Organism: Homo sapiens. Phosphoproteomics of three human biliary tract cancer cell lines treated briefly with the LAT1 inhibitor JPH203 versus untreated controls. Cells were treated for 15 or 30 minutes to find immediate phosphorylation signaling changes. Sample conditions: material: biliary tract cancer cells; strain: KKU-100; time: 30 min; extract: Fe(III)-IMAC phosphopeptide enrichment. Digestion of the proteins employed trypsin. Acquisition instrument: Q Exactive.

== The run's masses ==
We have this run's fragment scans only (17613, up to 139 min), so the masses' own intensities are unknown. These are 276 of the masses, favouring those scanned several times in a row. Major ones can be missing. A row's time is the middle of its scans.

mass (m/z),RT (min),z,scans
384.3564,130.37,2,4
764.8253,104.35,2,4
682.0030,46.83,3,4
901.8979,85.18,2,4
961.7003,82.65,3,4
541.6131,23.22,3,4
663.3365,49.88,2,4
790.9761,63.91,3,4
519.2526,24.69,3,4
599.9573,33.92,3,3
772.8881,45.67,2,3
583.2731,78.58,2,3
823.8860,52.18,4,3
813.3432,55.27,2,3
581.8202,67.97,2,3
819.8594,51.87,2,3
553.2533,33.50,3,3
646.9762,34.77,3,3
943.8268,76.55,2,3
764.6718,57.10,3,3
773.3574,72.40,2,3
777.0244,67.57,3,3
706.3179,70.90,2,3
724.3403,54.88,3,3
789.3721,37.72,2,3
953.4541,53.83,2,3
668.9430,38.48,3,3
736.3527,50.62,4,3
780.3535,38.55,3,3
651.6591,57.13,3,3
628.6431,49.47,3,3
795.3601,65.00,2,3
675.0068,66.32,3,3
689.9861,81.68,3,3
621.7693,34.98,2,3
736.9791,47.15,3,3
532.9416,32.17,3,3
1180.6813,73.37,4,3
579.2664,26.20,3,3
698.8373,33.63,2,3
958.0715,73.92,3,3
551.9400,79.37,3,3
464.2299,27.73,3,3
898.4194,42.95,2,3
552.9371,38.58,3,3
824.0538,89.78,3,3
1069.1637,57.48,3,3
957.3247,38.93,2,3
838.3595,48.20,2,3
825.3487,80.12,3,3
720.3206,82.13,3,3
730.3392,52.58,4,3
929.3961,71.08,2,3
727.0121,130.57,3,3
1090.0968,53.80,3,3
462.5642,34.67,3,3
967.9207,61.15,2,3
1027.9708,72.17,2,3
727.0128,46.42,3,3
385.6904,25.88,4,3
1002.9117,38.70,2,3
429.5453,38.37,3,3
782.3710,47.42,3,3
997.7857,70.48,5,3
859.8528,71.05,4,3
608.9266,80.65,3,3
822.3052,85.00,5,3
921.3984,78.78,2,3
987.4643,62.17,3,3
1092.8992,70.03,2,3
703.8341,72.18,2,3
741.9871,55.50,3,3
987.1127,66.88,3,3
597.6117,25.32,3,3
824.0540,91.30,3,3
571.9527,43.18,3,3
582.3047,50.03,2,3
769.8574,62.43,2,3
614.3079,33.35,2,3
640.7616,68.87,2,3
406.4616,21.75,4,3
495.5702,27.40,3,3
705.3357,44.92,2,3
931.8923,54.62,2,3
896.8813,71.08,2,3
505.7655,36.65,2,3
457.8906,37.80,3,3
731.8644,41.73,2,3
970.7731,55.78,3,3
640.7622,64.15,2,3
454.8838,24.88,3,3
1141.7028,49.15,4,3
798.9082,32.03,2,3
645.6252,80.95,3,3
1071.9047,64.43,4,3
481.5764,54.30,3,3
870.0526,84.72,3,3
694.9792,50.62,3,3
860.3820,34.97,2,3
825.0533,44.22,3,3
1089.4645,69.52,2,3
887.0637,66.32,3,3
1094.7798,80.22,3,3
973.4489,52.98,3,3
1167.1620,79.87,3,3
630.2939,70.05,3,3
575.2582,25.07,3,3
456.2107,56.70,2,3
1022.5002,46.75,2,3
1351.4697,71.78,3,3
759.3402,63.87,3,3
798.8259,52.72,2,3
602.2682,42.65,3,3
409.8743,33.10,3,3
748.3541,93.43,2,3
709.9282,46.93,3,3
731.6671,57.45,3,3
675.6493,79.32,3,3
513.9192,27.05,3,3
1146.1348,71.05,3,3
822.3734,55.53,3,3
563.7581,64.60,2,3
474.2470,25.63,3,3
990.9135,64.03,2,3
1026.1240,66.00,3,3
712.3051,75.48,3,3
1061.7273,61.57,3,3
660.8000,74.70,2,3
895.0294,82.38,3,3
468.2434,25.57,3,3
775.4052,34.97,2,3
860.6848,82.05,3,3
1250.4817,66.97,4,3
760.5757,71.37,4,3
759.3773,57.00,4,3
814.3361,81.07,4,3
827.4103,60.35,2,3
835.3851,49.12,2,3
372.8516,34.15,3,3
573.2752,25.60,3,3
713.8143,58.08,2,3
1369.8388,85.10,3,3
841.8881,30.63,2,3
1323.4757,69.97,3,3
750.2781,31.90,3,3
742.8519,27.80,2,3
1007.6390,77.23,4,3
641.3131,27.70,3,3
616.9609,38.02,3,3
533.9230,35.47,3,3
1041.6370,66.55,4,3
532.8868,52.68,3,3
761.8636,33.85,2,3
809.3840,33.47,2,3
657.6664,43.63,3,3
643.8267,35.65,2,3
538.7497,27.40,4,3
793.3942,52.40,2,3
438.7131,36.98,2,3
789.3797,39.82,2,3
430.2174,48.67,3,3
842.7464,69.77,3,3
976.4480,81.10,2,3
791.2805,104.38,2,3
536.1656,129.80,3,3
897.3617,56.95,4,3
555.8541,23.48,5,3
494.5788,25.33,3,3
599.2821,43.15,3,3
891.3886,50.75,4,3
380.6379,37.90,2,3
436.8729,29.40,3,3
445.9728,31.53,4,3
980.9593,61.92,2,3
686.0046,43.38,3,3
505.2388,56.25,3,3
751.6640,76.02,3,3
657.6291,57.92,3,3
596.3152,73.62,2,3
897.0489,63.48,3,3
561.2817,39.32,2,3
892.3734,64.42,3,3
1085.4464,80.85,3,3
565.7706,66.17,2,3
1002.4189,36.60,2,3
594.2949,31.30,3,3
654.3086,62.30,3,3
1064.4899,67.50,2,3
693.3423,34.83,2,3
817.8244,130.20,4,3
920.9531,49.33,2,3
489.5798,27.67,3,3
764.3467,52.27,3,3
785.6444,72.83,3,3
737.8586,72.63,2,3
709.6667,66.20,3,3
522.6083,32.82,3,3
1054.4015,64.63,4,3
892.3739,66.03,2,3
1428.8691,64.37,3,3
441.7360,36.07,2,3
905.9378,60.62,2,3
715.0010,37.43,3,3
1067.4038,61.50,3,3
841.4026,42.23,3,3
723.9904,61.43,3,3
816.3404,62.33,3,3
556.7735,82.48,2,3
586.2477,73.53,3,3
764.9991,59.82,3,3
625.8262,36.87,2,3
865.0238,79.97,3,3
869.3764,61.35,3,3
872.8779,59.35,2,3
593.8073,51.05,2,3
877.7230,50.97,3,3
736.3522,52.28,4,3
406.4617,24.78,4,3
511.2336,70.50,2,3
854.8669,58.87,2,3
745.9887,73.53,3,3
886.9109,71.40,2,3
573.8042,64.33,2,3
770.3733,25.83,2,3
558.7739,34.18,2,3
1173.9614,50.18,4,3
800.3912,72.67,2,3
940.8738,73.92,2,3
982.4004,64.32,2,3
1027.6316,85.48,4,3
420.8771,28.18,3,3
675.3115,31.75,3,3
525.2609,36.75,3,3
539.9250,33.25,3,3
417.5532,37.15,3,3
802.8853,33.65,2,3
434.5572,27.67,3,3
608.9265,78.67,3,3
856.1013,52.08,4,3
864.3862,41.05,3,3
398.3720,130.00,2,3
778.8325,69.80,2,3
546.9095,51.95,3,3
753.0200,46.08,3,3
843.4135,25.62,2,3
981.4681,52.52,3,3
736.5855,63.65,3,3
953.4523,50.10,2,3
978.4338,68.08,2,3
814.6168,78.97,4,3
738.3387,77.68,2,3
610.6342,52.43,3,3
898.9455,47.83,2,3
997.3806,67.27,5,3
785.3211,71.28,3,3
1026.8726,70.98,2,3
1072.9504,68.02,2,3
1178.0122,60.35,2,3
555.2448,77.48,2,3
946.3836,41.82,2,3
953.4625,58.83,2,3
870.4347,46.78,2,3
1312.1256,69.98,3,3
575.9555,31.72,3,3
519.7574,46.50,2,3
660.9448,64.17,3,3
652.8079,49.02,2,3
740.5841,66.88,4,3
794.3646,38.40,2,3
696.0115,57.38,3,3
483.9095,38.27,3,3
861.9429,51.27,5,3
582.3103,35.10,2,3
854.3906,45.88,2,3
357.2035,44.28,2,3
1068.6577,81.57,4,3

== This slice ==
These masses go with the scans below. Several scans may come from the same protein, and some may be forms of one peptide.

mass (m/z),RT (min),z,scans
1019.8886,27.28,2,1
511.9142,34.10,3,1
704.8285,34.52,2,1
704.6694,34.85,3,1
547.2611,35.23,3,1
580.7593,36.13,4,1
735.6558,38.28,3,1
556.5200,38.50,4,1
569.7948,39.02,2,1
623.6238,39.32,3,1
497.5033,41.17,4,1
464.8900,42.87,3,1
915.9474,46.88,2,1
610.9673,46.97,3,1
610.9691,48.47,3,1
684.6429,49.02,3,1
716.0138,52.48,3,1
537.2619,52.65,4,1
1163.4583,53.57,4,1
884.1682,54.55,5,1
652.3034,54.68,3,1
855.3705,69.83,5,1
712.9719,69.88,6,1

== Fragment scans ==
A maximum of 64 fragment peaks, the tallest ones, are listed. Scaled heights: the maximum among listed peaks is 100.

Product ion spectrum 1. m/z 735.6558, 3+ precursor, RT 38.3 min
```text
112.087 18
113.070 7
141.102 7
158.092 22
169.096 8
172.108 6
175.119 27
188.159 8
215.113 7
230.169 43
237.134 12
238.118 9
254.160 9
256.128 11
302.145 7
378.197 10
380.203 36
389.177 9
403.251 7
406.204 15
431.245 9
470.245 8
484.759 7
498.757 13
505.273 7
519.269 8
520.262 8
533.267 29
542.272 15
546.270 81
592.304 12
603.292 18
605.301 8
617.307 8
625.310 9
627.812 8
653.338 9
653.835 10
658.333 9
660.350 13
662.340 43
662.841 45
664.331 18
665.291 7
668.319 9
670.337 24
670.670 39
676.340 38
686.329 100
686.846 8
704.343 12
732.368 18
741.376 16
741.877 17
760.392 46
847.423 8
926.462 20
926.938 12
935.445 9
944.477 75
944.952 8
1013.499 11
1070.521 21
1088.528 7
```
Marked peaks: 175.119 y1 +R, 406.204 y4 +SSG, 505.273 y5 +V, 592.304 y6 +S, 760.392 y8 +PA, 847.423 y9 +S, 944.477 y10 +P, 431.245 b3 +[TMT6plex]-GGS, 546.270 b4 +D, 603.292 b5 +G, 158.092 y1-17, 215.113 y2-17, 302.145 y3-17, 389.177 y4-17, 926.462 y10-18, 1013.499 y11-98, 1070.521 y12-98, 662.340 y14-98(2+), 686.329 b6-98, 470.245 b8-98(2+), 498.757 b9-98(2+), 403.251 a3, 141.102 PA-28 internal, 169.096 PA internal, 238.118 SPA-18 internal, 254.160 PR internal, 256.128 SPA internal, 112.087 immonium R-17, 230.169 intact tag, 662.841 y14-98(2+) M+1
Peptide call: [TMT6plex]-GGSDGT[Phospho]PRGS[Phospho]PSPASVSSGR (0.85); alternatively [TMT6plex]-GGSDGT[Phospho]PRGSPS[Phospho]PASVSSGR (0.15)
Source protein: Serine/threonine-protein kinase A-Raf (ARAF, P10398)

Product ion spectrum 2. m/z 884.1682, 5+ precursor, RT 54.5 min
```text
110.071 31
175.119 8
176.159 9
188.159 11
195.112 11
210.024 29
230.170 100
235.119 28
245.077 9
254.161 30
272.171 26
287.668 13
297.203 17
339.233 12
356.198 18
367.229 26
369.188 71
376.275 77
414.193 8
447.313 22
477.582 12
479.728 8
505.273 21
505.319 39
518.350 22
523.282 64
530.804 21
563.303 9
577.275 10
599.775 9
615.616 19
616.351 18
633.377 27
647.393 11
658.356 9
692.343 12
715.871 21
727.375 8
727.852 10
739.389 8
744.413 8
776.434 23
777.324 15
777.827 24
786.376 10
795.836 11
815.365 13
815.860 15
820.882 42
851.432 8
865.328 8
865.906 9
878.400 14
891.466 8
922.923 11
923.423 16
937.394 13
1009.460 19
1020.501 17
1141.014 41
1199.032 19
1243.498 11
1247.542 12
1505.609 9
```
Marked peaks: 376.275 y1 +K[TMT6plex], 447.313 y2 +A, 518.350 y3 +A, 647.393 y4 +E, 776.434 y5 +E, 891.466 y6 +D, 1020.501 y7 +E, 727.852 y10(2+) +RYD, 820.882 y12(2+) +GE, 878.400 y13(2+) +D, 1141.014 y18(2+), 777.324 y31(5+), 367.229 b1 +[TMT6plex]-H, 523.282 b3-98, 339.233 a1, 369.188 DPR internal, 110.071 immonium H, 230.170 intact tag
Peptide call: [TMT6plex]-HS[Phospho]SPHQS[Phospho]EDEEDPRN[Deamidated]GPLEEDGERYDEDEEAAK[TMT6plex] at M+1 (0.55); alternatively [TMT6plex]-HSS[Phospho]PHQS[Phospho]EDEEDPRNGPLEEDGERYDEDEEAAK[TMT6plex] at M+2 (0.25); alternatively [TMT6plex]-HS[Phospho]SPHQS[Phospho]EDEEDPRNGPLEEDGERYDEDEEAAK[TMT6plex] at M+2 (0.05); alternatively none of these (0.15)
Source protein: Glycogen [starch] synthase, muscle (GYS1, P13807)

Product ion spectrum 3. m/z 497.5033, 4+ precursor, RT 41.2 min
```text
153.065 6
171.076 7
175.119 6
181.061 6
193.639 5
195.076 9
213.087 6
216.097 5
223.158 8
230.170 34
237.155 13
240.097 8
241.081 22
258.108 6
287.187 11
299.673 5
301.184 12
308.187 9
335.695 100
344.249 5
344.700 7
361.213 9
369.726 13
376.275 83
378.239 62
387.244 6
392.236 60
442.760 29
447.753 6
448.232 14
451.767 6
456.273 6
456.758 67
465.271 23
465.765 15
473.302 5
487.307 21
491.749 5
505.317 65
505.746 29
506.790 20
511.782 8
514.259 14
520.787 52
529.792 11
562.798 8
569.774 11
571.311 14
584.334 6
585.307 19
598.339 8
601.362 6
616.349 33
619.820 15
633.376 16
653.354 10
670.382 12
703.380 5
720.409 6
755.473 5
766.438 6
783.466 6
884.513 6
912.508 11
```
Marked peaks: 376.275 y1 +K[TMT6plex], 505.317 y2 +E, 633.376 y3 +Q, 720.409 y4 +S, 193.639 b1(2+) +[TMT6plex]-R, 473.302 b2 +S, 237.155 b2(2+), 601.362 b3 +Q, 301.184 b3(2+), 505.746 b6(2+) +S[Phospho]IE, 569.774 b7(2+) +Q, 487.307 y2-18, 616.349 y3-17, 308.187 y3-18(2+), 703.380 y4-17, 456.273 b2-17, 584.334 b3-17, 670.382 b4-98, 335.695 b4-98(2+), 783.466 b5-98, 392.236 b5-98(2+), 912.508 b6-98, 456.758 b6-98(2+), 520.787 b7-98(2+), 585.307 b8-98(2+), 216.097 SQ internal, 240.097 EQ-18 internal, 258.108 EQ internal, 230.170 intact tag
Peptide call: [TMT6plex]-RSQS[Phospho]IEQESQEK[TMT6plex] (0.99)
Source protein: Pre-mRNA-splicing factor 38B (PRPF38B, Q5VTL8)

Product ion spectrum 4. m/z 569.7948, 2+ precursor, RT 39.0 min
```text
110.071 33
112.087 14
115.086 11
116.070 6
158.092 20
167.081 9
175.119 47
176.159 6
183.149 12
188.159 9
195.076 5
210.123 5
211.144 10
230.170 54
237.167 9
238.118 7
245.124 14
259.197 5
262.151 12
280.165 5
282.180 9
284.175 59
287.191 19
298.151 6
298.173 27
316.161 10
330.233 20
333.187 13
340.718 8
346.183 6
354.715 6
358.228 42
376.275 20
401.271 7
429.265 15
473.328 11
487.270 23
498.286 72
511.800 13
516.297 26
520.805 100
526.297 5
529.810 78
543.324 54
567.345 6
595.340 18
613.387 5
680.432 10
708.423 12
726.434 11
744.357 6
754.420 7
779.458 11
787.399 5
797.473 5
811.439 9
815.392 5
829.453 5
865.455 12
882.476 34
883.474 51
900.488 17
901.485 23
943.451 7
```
Marked peaks: 175.119 y1 +R, 262.151 y2 +S, 333.187 y3 +A, 543.324 y5 +PL, 287.191 b1 +[TMT6plex]-G, 358.228 b2 +A, 429.265 b3 +A, 158.092 y1-17, 245.124 y2-17, 316.161 y3-17, 526.297 y5-17, 754.420 y8-98, 498.286 b4-98, 595.340 b5-98, 708.423 b6-98, 779.458 b7-98, 259.197 a1, 330.233 a2, 401.271 a3, 520.805 parent-98(2+), 183.149 PL-28 internal, 211.144 PL internal, 282.180 PLA internal, 112.087 immonium R-17, 230.170 intact tag
Peptide call: [TMT6plex]-GAAS[Phospho]PLASR (0.99)
Source protein: Protocadherin gamma-C3 (PCDHGC3, Q9UN70)

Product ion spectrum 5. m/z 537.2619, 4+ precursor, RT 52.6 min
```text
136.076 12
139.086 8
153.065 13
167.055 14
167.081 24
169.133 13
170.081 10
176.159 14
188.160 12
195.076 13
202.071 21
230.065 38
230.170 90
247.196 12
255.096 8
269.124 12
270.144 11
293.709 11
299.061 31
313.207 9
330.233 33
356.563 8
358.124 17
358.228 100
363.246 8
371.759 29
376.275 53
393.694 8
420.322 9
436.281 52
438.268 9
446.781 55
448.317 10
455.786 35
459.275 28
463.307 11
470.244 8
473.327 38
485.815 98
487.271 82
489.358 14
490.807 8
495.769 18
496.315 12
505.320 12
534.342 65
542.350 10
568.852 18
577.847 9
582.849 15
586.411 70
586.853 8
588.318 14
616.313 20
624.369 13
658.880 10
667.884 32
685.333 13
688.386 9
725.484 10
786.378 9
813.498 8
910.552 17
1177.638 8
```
Marked peaks: 376.275 y1 +K[TMT6plex], 489.358 y2 +L, 586.411 y3 +P, 293.709 y3(2+), 371.759 y4(2+) +R, 436.281 y5(2+) +E, 485.815 y6(2+) +V, 534.342 y7(2+) +P, 356.563 y7(3+), 358.228 b1 +[TMT6plex]-Q, 487.271 b2 +E, 616.313 b3 +E, 725.484 y4-17, 363.246 y4-17(2+), 568.852 y8-98(2+), 470.244 b2-17, 685.333 b4-98, 330.233 a1, 459.275 a2, 588.318 a3, 230.170 intact tag
Peptide call: [TMT6plex]-QEES[Phospho]ES[Phospho]PVERPLK[TMT6plex] (0.99)
Source protein: SRSF protein kinase 1 (SRPK1, Q96SB4)

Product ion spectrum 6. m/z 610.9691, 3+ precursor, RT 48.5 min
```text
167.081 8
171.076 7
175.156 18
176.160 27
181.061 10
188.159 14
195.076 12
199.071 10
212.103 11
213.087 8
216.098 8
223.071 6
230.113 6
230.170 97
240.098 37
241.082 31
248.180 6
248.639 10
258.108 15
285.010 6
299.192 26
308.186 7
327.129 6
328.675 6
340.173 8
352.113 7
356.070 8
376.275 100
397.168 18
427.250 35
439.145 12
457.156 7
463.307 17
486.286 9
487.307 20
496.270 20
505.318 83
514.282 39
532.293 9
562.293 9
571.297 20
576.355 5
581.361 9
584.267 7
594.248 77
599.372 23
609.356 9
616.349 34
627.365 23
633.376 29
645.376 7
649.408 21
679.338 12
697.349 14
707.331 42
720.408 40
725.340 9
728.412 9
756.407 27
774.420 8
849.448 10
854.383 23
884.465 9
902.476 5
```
Relative to scan 3, the neutral mass is about 156.10 Da lighter. Shared peaks include scan 3's y1, y2, y3 and y4.
Marked peaks: 376.275 y1 +K[TMT6plex], 505.318 y2 +E, 633.376 y3 +Q, 720.408 y4 +S, 849.448 y5 +E, 397.168 b1 +[TMT6plex]-S[Phospho], 725.340 b4 +QSI, 854.383 b5 +E, 487.307 y2-18, 616.349 y3-17, 308.186 y3-18(2+), 427.250 b2-98, 514.282 b3-98, 594.248 b3-18, 627.365 b4-98, 707.331 b4-18, 756.407 b5-98, 884.465 b6-98, 584.267 a3, 697.349 a4, 216.098 QS internal, 230.113 EQ-28 internal, 240.098 EQ-18 internal, 258.108 EQ internal, 230.170 intact tag
Peptide call: [TMT6plex]-S[Phospho]QSIEQESQEK[TMT6plex] (0.99)
Source protein: Pre-mRNA-splicing factor 38B (PRPF38B, Q5VTL8)

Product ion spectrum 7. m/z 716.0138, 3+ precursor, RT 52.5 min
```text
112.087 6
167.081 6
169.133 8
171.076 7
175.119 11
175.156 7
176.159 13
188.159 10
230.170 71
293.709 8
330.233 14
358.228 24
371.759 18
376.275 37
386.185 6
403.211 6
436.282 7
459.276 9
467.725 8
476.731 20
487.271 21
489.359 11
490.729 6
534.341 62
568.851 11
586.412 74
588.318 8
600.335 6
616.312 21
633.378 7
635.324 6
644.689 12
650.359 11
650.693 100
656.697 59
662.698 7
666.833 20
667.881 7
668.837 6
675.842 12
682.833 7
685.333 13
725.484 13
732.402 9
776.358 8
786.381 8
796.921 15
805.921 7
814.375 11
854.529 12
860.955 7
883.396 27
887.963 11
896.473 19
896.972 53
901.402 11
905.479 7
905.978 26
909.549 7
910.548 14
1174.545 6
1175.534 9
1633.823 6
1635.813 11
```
Same neutral mass as scan 5, at another charge and at about the same time. Shared peaks include that scan's b3, y1, y2, y3, y3(2+), y4(2+), y5(2+) and y7(2+).
Marked peaks: 376.275 y1 +K[TMT6plex], 489.359 y2 +L, 586.412 y3 +P, 293.709 y3(2+), 371.759 y4(2+) +R, 436.282 y5(2+) +E, 534.341 y7(2+) +PV, 358.228 b1 +[TMT6plex]-Q, 487.271 b2 +E, 616.312 b3 +E, 725.484 y4-17, 854.529 y5-17, 568.851 y8-98(2+), 633.378 y9-98(2+), 685.333 b4-98, 814.375 b5-98, 330.233 a1, 459.276 a2, 588.318 a3, 112.087 immonium R-17, 230.170 intact tag
Peptide call: [TMT6plex]-QEES[Phospho]ES[Phospho]PVERPLK[TMT6plex] (0.99)
Source protein: SRSF protein kinase 1 (SRPK1, Q96SB4)

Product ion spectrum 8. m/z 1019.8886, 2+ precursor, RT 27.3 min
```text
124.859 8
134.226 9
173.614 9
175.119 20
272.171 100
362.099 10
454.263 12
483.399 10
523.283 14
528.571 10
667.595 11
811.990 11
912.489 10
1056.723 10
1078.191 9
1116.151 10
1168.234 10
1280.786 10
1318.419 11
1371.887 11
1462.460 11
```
Marked peaks: 175.119 y1 +R, 272.171 y2 +P, 454.263 b2 +[TMT6plex]-HS, 523.283 b3-98
Peptide call: [TMT6plex]-HSS[Phospho]PHQS[Phospho]EDEEDPR (0.90)
Source protein: Glycogen [starch] synthase, muscle (GYS1, P13807)

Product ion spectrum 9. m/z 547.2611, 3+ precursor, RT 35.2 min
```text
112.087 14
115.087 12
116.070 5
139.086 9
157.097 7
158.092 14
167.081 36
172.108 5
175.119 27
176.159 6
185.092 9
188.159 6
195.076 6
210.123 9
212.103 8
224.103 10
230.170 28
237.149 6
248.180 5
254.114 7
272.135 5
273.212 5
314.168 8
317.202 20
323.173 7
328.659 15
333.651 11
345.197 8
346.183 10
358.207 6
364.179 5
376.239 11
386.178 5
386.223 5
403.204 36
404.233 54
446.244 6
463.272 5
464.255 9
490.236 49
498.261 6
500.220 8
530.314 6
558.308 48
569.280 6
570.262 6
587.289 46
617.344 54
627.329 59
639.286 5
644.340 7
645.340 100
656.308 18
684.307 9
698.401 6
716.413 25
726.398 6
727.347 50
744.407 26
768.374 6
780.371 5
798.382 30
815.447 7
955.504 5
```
Marked peaks: 175.119 y1 +R, 346.183 y4 +GGG, 403.204 y5 +G, 490.236 y6 +S, 587.289 y7 +P, 317.202 b1 +[TMT6plex]-S, 404.233 b2 +S, 558.308 b4 +PG, 645.340 b5 +S, 744.407 b6 +V, 815.447 b7 +A, 158.092 y1-17, 272.135 y3-17, 386.178 y5-17, 569.280 y7-18, 570.262 y7-17, 656.308 y8-98, 328.659 y8-98(2+), 727.347 y9-98, 364.179 y9-98(2+), 798.382 y10-98, 386.223 b2-18, 627.329 b5-18, 726.398 b6-18, 955.504 b9-98, 376.239 a2, 530.314 a4, 617.344 a5, 716.413 a6, 157.097 SP-28 internal, 167.081 SP-18 internal, 185.092 SP internal, 112.087 immonium R-17, 230.170 intact tag
Peptide call: [TMT6plex]-SSPGSVAAS[Phospho]PSGGGGR (0.99)
Source protein: Oxysterol-binding protein-related protein 10 (OSBPL10, Q9BXB5)

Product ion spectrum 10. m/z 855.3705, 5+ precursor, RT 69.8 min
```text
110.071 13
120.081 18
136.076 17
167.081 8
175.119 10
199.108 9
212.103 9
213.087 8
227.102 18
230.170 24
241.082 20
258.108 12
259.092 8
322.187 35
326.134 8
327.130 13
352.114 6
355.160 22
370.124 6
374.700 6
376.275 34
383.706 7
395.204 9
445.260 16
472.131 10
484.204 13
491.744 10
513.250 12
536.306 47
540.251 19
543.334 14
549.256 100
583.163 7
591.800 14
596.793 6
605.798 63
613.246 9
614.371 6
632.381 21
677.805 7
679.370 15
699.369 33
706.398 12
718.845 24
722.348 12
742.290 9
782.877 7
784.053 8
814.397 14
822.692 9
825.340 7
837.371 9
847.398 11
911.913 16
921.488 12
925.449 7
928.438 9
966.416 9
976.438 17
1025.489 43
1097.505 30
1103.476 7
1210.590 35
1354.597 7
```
Marked peaks: 376.275 y1 +K[TMT6plex], 536.306 y2 +C[Carbamidomethyl], 699.369 y3 +Y, 814.397 y4 +D, 928.438 y5 +N, 1025.489 y6 +P, 513.250 y6(2+), 445.260 b3 +[TMT6plex]-GSA, 679.370 b5 +PH, 383.706 b6(2+) +S, 491.744 b8(2+) +ES, 1097.505 b9 +D, 549.256 b9(2+), 1210.590 b10 +L, 605.798 b10(2+), 718.845 b12(2+) +PE, 782.877 b13(2+) +Q, 847.398 b14(2+) +E, 911.913 b15(2+) +E, 976.438 b16(2+) +E, 374.700 b6-18(2+), 540.251 b9-18(2+), 596.793 b10-18(2+), 199.108 PE-28 internal, 212.103 PN internal, 213.087 DP internal, 227.102 PE internal, 241.082 EE-18 internal, 258.108 EQ internal, 259.092 EE internal, 327.130 DPN internal, 355.160 PEQ internal, 484.204 PEQE internal, 613.246 PEQEE internal, 742.290 PEQEEE internal, 110.071 immonium H, 136.076 immonium Y, 230.170 intact tag
Peptide call: [TMT6plex]-GSAPHSESDLPEQEEEILGS[Phospho]DDDEQEDPNDYC[Carbamidomethyl]K[TMT6plex] (0.90)
Source protein: SRSF protein kinase 1 (SRPK1, Q96SB4)

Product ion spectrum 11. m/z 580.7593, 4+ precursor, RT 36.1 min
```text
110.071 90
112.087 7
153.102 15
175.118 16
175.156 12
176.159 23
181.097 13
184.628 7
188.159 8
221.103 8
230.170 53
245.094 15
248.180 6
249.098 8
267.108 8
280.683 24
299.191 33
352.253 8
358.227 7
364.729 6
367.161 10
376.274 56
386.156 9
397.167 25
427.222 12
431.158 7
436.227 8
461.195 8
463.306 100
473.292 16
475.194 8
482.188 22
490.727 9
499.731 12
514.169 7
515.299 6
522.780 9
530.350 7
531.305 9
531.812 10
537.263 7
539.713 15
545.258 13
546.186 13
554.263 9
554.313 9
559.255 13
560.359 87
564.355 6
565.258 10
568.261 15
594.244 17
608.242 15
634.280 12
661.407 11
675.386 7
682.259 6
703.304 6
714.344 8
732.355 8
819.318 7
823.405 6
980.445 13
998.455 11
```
Marked peaks: 376.274 y1 +K[TMT6plex], 463.306 y2 +S, 560.359 y3 +P, 280.683 y3(2+), 675.386 y4 +D, 397.167 b1 +[TMT6plex]-S[Phospho], 565.258 b3 +PA, 475.194 b6(2+) +SC[Carbamidomethyl]H, 539.713 b7(2+) +E, 608.242 b8(2+) +H, 554.313 b4-98, 634.280 b4-18, 714.344 b5-98, 980.445 b7-98, 490.727 b7-98(2+), 559.255 b8-98(2+), 537.263 a3, 245.094 PM[Oxidation] internal, 249.098 HE-18 internal, 267.108 HE internal, 431.158 PM[Oxidation]AD internal, 514.169 SC[Carbamidomethyl]HE internal, 546.186 PM[Oxidation]ADD internal, 682.259 PASC[Carbamidomethyl]HE internal, 110.071 immonium H, 230.170 intact tag
Peptide call: [TMT6plex]-S[Phospho]PASC[Carbamidomethyl]HEHPM[Oxidation]ADDPSK[TMT6plex] (0.99)
Source protein: Oxysterol-binding protein-related protein 10 (OSBPL10, Q9BXB5)

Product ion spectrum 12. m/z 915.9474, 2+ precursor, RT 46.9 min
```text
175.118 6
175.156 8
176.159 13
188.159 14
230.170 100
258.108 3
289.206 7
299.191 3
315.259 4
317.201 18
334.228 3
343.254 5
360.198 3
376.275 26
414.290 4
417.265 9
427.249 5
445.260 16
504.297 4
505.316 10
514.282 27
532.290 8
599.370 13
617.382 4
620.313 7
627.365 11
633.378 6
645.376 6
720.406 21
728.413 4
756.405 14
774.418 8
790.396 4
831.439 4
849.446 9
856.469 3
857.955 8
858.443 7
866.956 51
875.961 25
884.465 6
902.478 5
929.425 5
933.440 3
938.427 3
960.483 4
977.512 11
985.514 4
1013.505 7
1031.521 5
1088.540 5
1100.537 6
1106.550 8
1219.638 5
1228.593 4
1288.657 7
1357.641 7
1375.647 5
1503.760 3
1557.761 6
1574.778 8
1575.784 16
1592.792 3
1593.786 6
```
Same neutral mass as scan 6, at another charge, but 2 min earlier. A modification may sit on another residue here, which would move the fragments between the two sites. Shared peaks include scan 6's y1, y2, y3, y4 and y5.
Marked peaks: 376.275 y1 +K[TMT6plex], 505.316 y2 +E, 633.378 y3 +Q, 720.406 y4 +S, 849.446 y5 +E, 977.512 y6 +Q, 1106.550 y7 +E, 1219.638 y8 +I, 317.201 b1 +[TMT6plex]-S, 445.260 b2 +Q, 831.439 y5-18, 960.483 y6-17, 1088.540 y7-18, 1288.657 y9-98, 427.249 b2-18, 514.282 b3-98, 627.365 b4-98, 756.405 b5-98, 884.465 b6-98, 1013.505 b7-98, 1100.537 b8-98, 1228.593 b9-98, 1357.641 b10-98, 289.206 a1, 417.265 a2, 866.956 parent-98(2+), 258.108 EQ internal, 230.170 intact tag
Peptide call: [TMT6plex]-SQS[Phospho]IEQESQEK[TMT6plex] (0.99)
Source protein: Pre-mRNA-splicing factor 38B (PRPF38B, Q5VTL8)

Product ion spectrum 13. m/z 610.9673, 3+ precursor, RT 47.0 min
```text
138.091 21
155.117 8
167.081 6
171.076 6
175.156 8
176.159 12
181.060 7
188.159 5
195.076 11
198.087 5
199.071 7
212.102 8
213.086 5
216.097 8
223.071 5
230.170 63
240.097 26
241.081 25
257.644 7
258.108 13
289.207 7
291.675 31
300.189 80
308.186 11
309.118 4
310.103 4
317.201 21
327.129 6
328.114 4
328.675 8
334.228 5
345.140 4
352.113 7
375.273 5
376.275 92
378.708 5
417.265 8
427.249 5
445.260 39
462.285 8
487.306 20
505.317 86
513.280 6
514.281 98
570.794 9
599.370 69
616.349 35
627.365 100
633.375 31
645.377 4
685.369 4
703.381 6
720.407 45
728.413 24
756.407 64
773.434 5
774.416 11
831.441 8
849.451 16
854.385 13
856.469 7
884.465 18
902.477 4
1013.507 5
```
The same neutral mass as scan 12, in a different charge state and at about the same time. Recurring here: scan 12's b1, b2, y1, y2, y3, y4 and y5.
Marked peaks: 376.275 y1 +K[TMT6plex], 505.317 y2 +E, 633.375 y3 +Q, 720.407 y4 +S, 849.451 y5 +E, 317.201 b1 +[TMT6plex]-S, 445.260 b2 +Q, 854.385 b5 +S[Phospho]IE, 487.306 y2-18, 616.349 y3-17, 308.186 y3-18(2+), 703.381 y4-17, 831.441 y5-18, 427.249 b2-18, 514.281 b3-98, 627.365 b4-98, 756.407 b5-98, 884.465 b6-98, 1013.507 b7-98, 289.207 a1, 417.265 a2, 198.087 SQ-18 internal, 216.097 SQ internal, 240.097 EQ-18 internal, 258.108 EQ internal, 327.129 QES-18 internal, 345.140 QES internal, 230.170 intact tag
Peptide call: [TMT6plex]-SQS[Phospho]IEQESQEK[TMT6plex] (0.99)
Source protein: Pre-mRNA-splicing factor 38B (PRPF38B, Q5VTL8)

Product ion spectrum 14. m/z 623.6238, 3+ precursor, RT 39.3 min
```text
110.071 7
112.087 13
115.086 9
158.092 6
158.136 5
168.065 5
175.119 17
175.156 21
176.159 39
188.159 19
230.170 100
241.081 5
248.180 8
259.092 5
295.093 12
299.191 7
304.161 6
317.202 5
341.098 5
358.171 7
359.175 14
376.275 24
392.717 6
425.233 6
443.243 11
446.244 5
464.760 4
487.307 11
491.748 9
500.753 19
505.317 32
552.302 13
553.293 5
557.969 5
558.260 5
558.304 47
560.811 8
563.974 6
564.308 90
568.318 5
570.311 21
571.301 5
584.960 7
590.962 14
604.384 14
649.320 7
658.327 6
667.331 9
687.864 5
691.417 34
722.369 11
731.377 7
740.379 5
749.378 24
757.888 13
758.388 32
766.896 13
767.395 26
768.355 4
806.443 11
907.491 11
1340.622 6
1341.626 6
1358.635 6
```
Marked peaks: 376.275 y1 +K[TMT6plex], 505.317 y2 +E, 604.384 y3 +V, 691.417 y4 +S, 806.443 y5 +D, 317.202 b1 +[TMT6plex]-S, 487.307 y2-18, 443.243 b3-98, 571.301 b4-98, 392.717 b6-98(2+), 590.962 parent-98(3+), 112.087 immonium R-17, 230.170 intact tag
Peptide call: [TMT6plex]-SGS[Phospho]QGRT[Phospho]DSVEK[TMT6plex] (0.55); alternatively [TMT6plex]-S[Phospho]GSQGRT[Phospho]DSVEK[TMT6plex] (0.30); alternatively [TMT6plex]-SGS[Phospho]QGRTDS[Phospho]VEK[TMT6plex] (0.05)
Source protein: Pre-mRNA-splicing factor 38B (PRPF38B, Q5VTL8)

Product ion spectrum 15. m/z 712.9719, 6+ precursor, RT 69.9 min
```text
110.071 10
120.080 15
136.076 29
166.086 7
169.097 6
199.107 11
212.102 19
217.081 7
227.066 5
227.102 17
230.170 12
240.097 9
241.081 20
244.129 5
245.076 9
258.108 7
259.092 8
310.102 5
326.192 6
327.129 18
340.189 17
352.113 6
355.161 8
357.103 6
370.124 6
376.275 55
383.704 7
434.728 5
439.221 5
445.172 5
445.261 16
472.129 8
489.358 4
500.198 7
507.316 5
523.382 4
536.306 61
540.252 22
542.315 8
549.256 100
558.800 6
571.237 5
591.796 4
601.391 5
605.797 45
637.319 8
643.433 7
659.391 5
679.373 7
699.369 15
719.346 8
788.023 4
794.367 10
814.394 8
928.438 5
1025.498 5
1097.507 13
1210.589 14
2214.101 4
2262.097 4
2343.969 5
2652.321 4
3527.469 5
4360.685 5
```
Same neutral mass as scan 10, at another charge and at about the same time. Recurring here: scan 10's b10, b10(2+), y1, y2, y3, y4, y5 and y6.
Marked peaks: 376.275 y1 +K[TMT6plex], 536.306 y2 +C[Carbamidomethyl], 699.369 y3 +Y, 814.394 y4 +D, 928.438 y5 +N, 1025.498 y6 +P, 445.261 b3 +[TMT6plex]-GSA, 542.315 b4 +P, 679.373 b5 +H, 340.189 b5(2+), 383.704 b6(2+) +S, 1097.507 b9 +ESD, 549.256 b9(2+), 1210.589 b10 +L, 605.797 b10(2+), 439.221 b7-18(2+), 540.252 b9-18(2+), 169.097 AP internal, 199.107 PE-28 internal, 212.102 PN internal, 217.081 SE internal, 227.066 DE-18 internal, 227.102 PE internal, 240.097 EQ-18 internal, 241.081 EE-18 internal, 245.076 DE internal, 258.108 EQ internal, 259.092 EE internal, 327.129 DPN internal, 355.161 PEQ internal, 110.071 immonium H, 136.076 immonium Y, 230.170 intact tag
Peptide call: [TMT6plex]-GSAPHSESDLPEQEEEILGS[Phospho]DDDEQEDPNDYC[Carbamidomethyl]K[TMT6plex] (0.90)
Source protein: SRSF protein kinase 1 (SRPK1, Q96SB4)

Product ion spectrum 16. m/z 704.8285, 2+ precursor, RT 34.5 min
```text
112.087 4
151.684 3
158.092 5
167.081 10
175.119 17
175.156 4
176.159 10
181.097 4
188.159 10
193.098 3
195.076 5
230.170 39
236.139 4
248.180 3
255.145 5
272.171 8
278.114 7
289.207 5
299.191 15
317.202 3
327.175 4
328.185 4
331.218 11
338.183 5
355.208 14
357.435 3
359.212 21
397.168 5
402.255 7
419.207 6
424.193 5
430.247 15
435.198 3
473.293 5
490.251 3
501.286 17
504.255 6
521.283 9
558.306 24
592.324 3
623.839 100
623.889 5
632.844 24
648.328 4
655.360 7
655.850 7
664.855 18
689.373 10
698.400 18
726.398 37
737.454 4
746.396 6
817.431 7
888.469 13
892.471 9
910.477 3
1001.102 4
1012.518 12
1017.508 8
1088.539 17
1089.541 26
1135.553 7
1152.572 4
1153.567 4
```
Marked peaks: 175.119 y1 +R, 419.207 y3 +PM[Oxidation], 359.212 b1 +[TMT6plex]-E, 430.247 b2 +A, 501.286 b3 +A, 558.306 b4 +G, 655.360 b5 +P, 726.398 b6 +A, 158.092 y1-17, 355.208 y3-64, 892.471 b8-98, 331.218 a1, 402.255 a2, 473.293 a3, 698.400 a6, 112.087 immonium R-17, 230.170 intact tag
Peptide call: [TMT6plex]-EAAGPAPS[Phospho]PM[Oxidation]R (0.98)
Source protein: Cell division cycle protein 20 homolog (CDC20, Q12834)

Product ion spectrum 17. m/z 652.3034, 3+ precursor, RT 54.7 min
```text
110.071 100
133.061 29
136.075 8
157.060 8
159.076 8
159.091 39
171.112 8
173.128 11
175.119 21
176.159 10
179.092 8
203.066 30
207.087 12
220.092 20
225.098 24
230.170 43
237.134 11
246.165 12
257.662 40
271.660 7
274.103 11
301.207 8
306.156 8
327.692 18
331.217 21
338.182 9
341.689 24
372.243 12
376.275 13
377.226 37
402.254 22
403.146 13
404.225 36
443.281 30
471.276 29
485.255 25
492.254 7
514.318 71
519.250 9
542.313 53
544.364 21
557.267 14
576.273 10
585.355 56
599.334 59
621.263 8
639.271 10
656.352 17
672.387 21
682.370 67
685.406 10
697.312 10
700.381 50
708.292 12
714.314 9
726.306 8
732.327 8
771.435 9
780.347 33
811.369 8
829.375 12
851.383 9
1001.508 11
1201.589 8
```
Marked peaks: 175.119 y1 +R, 404.225 y4 +GTA, 301.207 b1 +[TMT6plex]-A, 372.243 b2 +A, 443.281 b3 +A, 514.318 b4 +A, 585.355 b5 +A, 771.435 b6 +W, 159.091 immonium W, 230.170 intact tag
Peptide call: [TMT6plex]-AAAAAWEEPS[Phospho]SGNGTAR (0.50); alternatively [TMT6plex]-AAAAAWEEPSS[Phospho]GNGTAR (0.50)
Source protein: Protein RCC2 (RCC2, Q9P258)

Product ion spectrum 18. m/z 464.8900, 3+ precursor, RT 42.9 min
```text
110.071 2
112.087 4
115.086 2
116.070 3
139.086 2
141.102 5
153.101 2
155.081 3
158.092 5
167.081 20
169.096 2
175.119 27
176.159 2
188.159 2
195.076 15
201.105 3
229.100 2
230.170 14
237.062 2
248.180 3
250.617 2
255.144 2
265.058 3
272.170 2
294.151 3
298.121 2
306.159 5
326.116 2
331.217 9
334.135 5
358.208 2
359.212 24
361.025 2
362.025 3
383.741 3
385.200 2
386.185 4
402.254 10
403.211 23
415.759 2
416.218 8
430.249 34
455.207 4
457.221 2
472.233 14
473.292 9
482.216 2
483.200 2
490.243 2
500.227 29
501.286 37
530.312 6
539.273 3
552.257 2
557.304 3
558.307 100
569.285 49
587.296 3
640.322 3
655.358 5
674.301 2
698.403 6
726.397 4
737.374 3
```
Relative to scan 16, the neutral mass is about 15.99 Da lighter. Shared peaks include that scan's b1, b2, b3, b4, b5, b6 and y1. Shifted by that mass: that scan's y3 to 403.211.
Marked peaks: 175.119 y1 +R, 306.159 y2 +M, 403.211 y3 +P, 334.135 y5(2+) +PS[Phospho], 359.212 b1 +[TMT6plex]-E, 430.249 b2 +A, 501.286 b3 +A, 558.307 b4 +G, 655.358 b5 +P, 726.397 b6 +A, 158.092 y1-17, 385.200 y3-18, 386.185 y3-17, 472.233 y4-98, 569.285 y5-98, 640.322 y6-98, 737.374 y7-98, 331.217 a1, 402.254 a2, 473.292 a3, 530.312 a4, 698.403 a6, 141.102 PA-28 internal, 155.081 GP internal, 169.096 PA internal, 201.105 PM-28 internal, 229.100 PM internal, 237.062 PS[Phospho]-28 internal, 265.058 PS[Phospho] internal, 112.087 immonium R-17, 230.170 intact tag
Peptide call: [TMT6plex]-EAAGPAPS[Phospho]PMR (0.99)
Source protein: Cell division cycle protein 20 homolog (CDC20, Q12834)

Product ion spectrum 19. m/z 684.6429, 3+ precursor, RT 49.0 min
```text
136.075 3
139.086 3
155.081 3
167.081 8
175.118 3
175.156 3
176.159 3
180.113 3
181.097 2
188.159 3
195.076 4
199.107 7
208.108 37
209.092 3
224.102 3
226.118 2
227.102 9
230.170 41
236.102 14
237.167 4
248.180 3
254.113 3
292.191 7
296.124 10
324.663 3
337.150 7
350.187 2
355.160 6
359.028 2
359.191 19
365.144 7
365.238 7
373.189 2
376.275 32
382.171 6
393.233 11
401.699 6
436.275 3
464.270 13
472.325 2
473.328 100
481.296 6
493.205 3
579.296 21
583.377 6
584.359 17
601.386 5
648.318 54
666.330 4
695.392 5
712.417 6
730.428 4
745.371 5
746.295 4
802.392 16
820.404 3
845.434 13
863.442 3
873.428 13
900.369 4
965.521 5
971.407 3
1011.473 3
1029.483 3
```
Marked peaks: 376.275 y1 +K[TMT6plex], 473.328 y2 +P, 237.167 y2(2+), 601.386 y3 +Q, 730.428 y4 +E, 393.233 b1 +[TMT6plex]-Y, 464.270 b2 +A, 579.296 b3 +D, 746.295 b4 +S[Phospho], 900.369 b6 +PG, 971.407 b7 +A, 583.377 y3-18, 584.359 y3-17, 712.417 y4-18, 648.318 b4-98, 745.371 b5-98, 802.392 b6-98, 873.428 b7-98, 365.238 a1, 436.275 a2, 155.081 PG internal, 199.107 PE-28 internal, 209.092 PE-18 internal, 226.118 QP internal, 227.102 PE internal, 337.150 PEQ-18 internal, 355.160 PEQ internal, 136.075 immonium Y, 230.170 intact tag
Peptide call: [TMT6plex]-YADS[Phospho]PGASS[Phospho]PEQPK[TMT6plex] (0.85); alternatively [TMT6plex]-YADS[Phospho]PGAS[Phospho]SPEQPK[TMT6plex] (0.10)
Source protein: ETS-related transcription factor Elf-1 (ELF1, P32519)

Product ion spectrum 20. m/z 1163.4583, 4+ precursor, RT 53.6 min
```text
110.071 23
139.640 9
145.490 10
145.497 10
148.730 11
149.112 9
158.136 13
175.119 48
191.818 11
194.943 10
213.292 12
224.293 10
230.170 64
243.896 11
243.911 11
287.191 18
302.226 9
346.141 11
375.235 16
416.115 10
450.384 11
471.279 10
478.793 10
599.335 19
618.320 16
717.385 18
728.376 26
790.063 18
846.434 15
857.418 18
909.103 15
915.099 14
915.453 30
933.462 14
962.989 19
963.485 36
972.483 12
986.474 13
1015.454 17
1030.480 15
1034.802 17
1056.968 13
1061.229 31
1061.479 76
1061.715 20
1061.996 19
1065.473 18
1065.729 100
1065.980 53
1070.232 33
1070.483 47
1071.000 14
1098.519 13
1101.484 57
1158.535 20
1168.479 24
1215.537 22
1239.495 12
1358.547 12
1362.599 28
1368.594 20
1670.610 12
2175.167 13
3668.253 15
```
Marked peaks: 175.119 y1 +R, 375.235 y3 +LS, 618.320 y5 +NE, 717.385 y6 +V, 846.434 y7 +E, 287.191 b1 +[TMT6plex]-G, 471.279 b3 +PS, 599.335 b4 +Q, 728.376 b5 +E, 857.418 b6 +E, 986.474 b7 +E, 1101.484 b8 +D, 1215.537 b9 +N, 915.453 y8-98, 1030.480 y9-98, 1158.535 y10-98, 1239.495 y10-17, 110.071 immonium H, 230.170 intact tag
Peptide call: [TMT6plex]-GPSQEEEDNHS[Phospho]DEEDRAS[Phospho]EPK[TMT6plex]S[Phospho]QDQDS[Phospho]EVNELSR (0.80); alternatively none of these (0.20)
Source protein: Zinc finger CCCH domain-containing protein 18 (ZC3H18, Q86VM9), if the peptide is right

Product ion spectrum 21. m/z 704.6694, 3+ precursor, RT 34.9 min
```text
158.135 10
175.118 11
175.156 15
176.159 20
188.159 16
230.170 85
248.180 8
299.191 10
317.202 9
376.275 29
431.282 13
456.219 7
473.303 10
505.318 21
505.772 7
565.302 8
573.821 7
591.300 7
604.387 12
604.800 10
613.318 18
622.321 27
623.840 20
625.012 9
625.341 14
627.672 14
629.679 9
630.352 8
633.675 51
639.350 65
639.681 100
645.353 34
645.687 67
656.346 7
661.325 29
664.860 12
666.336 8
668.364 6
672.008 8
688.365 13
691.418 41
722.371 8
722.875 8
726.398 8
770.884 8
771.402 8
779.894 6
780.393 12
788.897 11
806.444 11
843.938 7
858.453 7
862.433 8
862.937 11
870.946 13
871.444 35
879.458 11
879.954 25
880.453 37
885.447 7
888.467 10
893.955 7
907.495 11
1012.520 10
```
Marked peaks: 376.275 y1 +K[TMT6plex], 505.318 y2 +E, 604.387 y3 +V, 691.418 y4 +S, 806.444 y5 +D, 907.495 y6 +T, 317.202 b1 +[TMT6plex]-S, 473.303 b2 +R, 672.008 parent-98(3+), 230.170 intact tag
Peptide call: [TMT6plex]-SRS[Phospho]GS[Phospho]QGRTDSVEK[TMT6plex] (0.55); alternatively [TMT6plex]-SRS[Phospho]GSQGRT[Phospho]DSVEK[TMT6plex] (0.10); alternatively [TMT6plex]-SRS[Phospho]GSQGRTDS[Phospho]VEK[TMT6plex] (0.05); alternatively [TMT6plex]-SRSGS[Phospho]QGRT[Phospho]DSVEK[TMT6plex] (0.05); alternatively none of these (0.25)
Source protein: Pre-mRNA-splicing factor 38B (PRPF38B, Q5VTL8), if the peptide is right

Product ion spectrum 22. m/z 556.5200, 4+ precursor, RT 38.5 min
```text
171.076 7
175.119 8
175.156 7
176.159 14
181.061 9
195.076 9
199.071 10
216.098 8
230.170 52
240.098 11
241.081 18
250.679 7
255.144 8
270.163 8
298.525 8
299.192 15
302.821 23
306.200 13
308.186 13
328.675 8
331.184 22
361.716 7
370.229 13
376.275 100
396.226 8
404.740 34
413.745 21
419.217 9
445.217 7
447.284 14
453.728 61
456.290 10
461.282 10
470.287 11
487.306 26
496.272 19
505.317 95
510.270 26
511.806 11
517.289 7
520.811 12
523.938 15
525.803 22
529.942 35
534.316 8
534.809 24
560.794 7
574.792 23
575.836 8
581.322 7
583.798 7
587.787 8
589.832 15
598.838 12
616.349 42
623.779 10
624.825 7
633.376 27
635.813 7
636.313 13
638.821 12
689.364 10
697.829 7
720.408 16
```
Against scan 3, the neutral mass is about 236.07 Da heavier. Shared peaks include scan 3's y1, y2, y3 and y4. Shifted by that mass, divided by the ion's charge: that scan's b3(2+) to 419.217 (b4(2+) here), b6(2+) to 623.779 (b7(2+) here).
Marked peaks: 376.275 y1 +K[TMT6plex], 505.317 y2 +E, 633.376 y3 +Q, 720.408 y4 +S, 419.217 b4(2+), 623.779 b7(2+) +S[Phospho]IE, 487.306 y2-18, 616.349 y3-17, 308.186 y3-18(2+), 306.200 b3-98(2+), 370.229 b4-98(2+), 453.728 b5-98(2+), 510.270 b6-98(2+), 574.792 b7-98(2+), 638.821 b8-98(2+), 216.098 SQ internal, 230.170 intact tag
Peptide call: [TMT6plex]-RRS[Phospho]QS[Phospho]IEQESQEK[TMT6plex] (0.95)
Source protein: Pre-mRNA-splicing factor 38B (PRPF38B, Q5VTL8)

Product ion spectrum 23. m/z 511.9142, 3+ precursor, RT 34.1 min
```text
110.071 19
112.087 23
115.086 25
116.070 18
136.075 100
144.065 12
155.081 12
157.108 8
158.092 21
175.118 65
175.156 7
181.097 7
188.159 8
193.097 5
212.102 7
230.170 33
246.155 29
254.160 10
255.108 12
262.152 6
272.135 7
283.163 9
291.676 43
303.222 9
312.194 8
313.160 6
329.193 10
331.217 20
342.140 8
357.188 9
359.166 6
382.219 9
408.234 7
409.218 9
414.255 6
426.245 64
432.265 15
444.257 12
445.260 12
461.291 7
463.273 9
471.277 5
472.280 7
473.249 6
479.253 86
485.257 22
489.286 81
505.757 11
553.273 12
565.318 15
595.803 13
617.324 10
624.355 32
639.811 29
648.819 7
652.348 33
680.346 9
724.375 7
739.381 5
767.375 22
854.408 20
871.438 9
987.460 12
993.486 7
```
Marked peaks: 175.118 y1 +R, 246.155 y2 +A, 331.217 b1 +[TMT6plex]-T, 432.265 b2 +T, 489.286 b3 +G, 652.348 b4 +Y, 739.381 b5 +S, 854.408 b6 +D, 505.757 b7(2+) +R, 157.108 y1-18, 158.092 y1-17, 329.193 y3-98, 426.245 y4-98, 291.676 y5-98(2+), 553.273 y10-98(2+), 414.255 b2-18, 471.277 b3-18, 993.486 b7-17, 595.803 b9-98(2+), 303.222 a1, 461.291 a3, 624.355 a4, 479.253 parent-98(3+), 254.160 RP internal, 272.135 DR internal, 359.166 SDR internal, 112.087 immonium R-17, 136.075 immonium Y, 230.170 intact tag
Peptide call: [TMT6plex]-TTGYSDRPT[Phospho]AR (0.99)
Source protein: ADP-ribosylation factor GTPase-activating protein 3 (ARFGAP3, Q9NP61)

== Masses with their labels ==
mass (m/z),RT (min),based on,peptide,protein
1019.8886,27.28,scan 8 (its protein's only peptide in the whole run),[TMT6plex]-HSS[Phospho]PHQS[Phospho]EDEEDPR,GYS1 (rests on one peptide)
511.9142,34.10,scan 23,[TMT6plex]-TTGYSDRPT[Phospho]AR,ARFGAP3
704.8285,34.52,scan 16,[TMT6plex]-EAAGPAPS[Phospho]PM[Oxidation]R,CDC20
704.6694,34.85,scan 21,[TMT6plex]-SRS[Phospho]GS[Phospho]QGRTDSVEK[TMT6plex] (uncertain),"PRPF38B, if the peptide is right"
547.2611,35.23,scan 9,[TMT6plex]-SSPGSVAAS[Phospho]PSGGGGR,OSBPL10
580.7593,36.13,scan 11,[TMT6plex]-S[Phospho]PASC[Carbamidomethyl]HEHPM[Oxidation]ADDPSK[TMT6plex],OSBPL10
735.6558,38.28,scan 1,[TMT6plex]-GGSDGT[Phospho]PRGS[Phospho]PSPASVSSGR (site uncertain),ARAF
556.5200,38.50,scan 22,[TMT6plex]-RRS[Phospho]QS[Phospho]IEQESQEK[TMT6plex],PRPF38B
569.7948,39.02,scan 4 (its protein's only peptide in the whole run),[TMT6plex]-GAAS[Phospho]PLASR,PCDHGC3 (rests on one peptide)
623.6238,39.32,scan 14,[TMT6plex]-SGS[Phospho]QGRT[Phospho]DSVEK[TMT6plex] (site uncertain),PRPF38B
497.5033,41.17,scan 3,[TMT6plex]-RSQS[Phospho]IEQESQEK[TMT6plex],PRPF38B
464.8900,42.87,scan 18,[TMT6plex]-EAAGPAPS[Phospho]PMR,CDC20
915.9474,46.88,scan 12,[TMT6plex]-SQS[Phospho]IEQESQEK[TMT6plex],PRPF38B
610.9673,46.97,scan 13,[TMT6plex]-SQS[Phospho]IEQESQEK[TMT6plex],PRPF38B
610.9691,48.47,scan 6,[TMT6plex]-S[Phospho]QSIEQESQEK[TMT6plex],PRPF38B
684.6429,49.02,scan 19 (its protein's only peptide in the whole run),[TMT6plex]-YADS[Phospho]PGASS[Phospho]PEQPK[TMT6plex] (site uncertain),ELF1 (rests on one peptide)
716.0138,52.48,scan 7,[TMT6plex]-QEES[Phospho]ES[Phospho]PVERPLK[TMT6plex],SRPK1
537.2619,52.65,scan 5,[TMT6plex]-QEES[Phospho]ES[Phospho]PVERPLK[TMT6plex],SRPK1
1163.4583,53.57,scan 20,[TMT6plex]-GPSQEEEDNHS[Phospho]DEEDRAS[Phospho]EPK[TMT6plex]S[Phospho]QDQDS[Phospho]EVNELSR (uncertain),"ZC3H18, if the peptide is right"
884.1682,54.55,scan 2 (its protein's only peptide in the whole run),[TMT6plex]-HS[Phospho]SPHQS[Phospho]EDEEDPRN[Deamidated]GPLEEDGERYDEDEEAAK[TMT6plex] at M+1 (modification uncertain),GYS1 (rests on one peptide)
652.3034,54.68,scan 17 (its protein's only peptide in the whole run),[TMT6plex]-AAAAAWEEPS[Phospho]SGNGTAR (site uncertain),RCC2 (rests on one peptide)
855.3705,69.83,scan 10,[TMT6plex]-GSAPHSESDLPEQEEEILGS[Phospho]DDDEQEDPNDYC[Carbamidomethyl]K[TMT6plex],SRPK1
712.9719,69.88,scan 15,[TMT6plex]-GSAPHSESDLPEQEEEILGS[Phospho]DDDEQEDPNDYC[Carbamidomethyl]K[TMT6plex],SRPK1

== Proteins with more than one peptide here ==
- Scans 2 and 8: 2 peptides of Glycogen [starch] synthase, muscle (GYS1, P13807). These scans cover residues 651-683 of its 737 residues.
- Scans 3, 6, 12, 13, 14 and 22: 4 peptides of Pre-mRNA-splicing factor 38B (PRPF38B, Q5VTL8). These scans cover residues 473-484 and 525-537 of its 546 residues. Scan 21 may belong here too.
- Scans 5, 7, 10 and 15: 2 peptides of SRSF protein kinase 1 (SRPK1, Q96SB4). These scans cover residues 32-64 and 306-318 of its 655 residues.
- Scans 9 and 11: 2 peptides of Oxysterol-binding protein-related protein 10 (OSBPL10, Q9BXB5). These scans cover residues 56-71 and 507-522 of its 764 residues.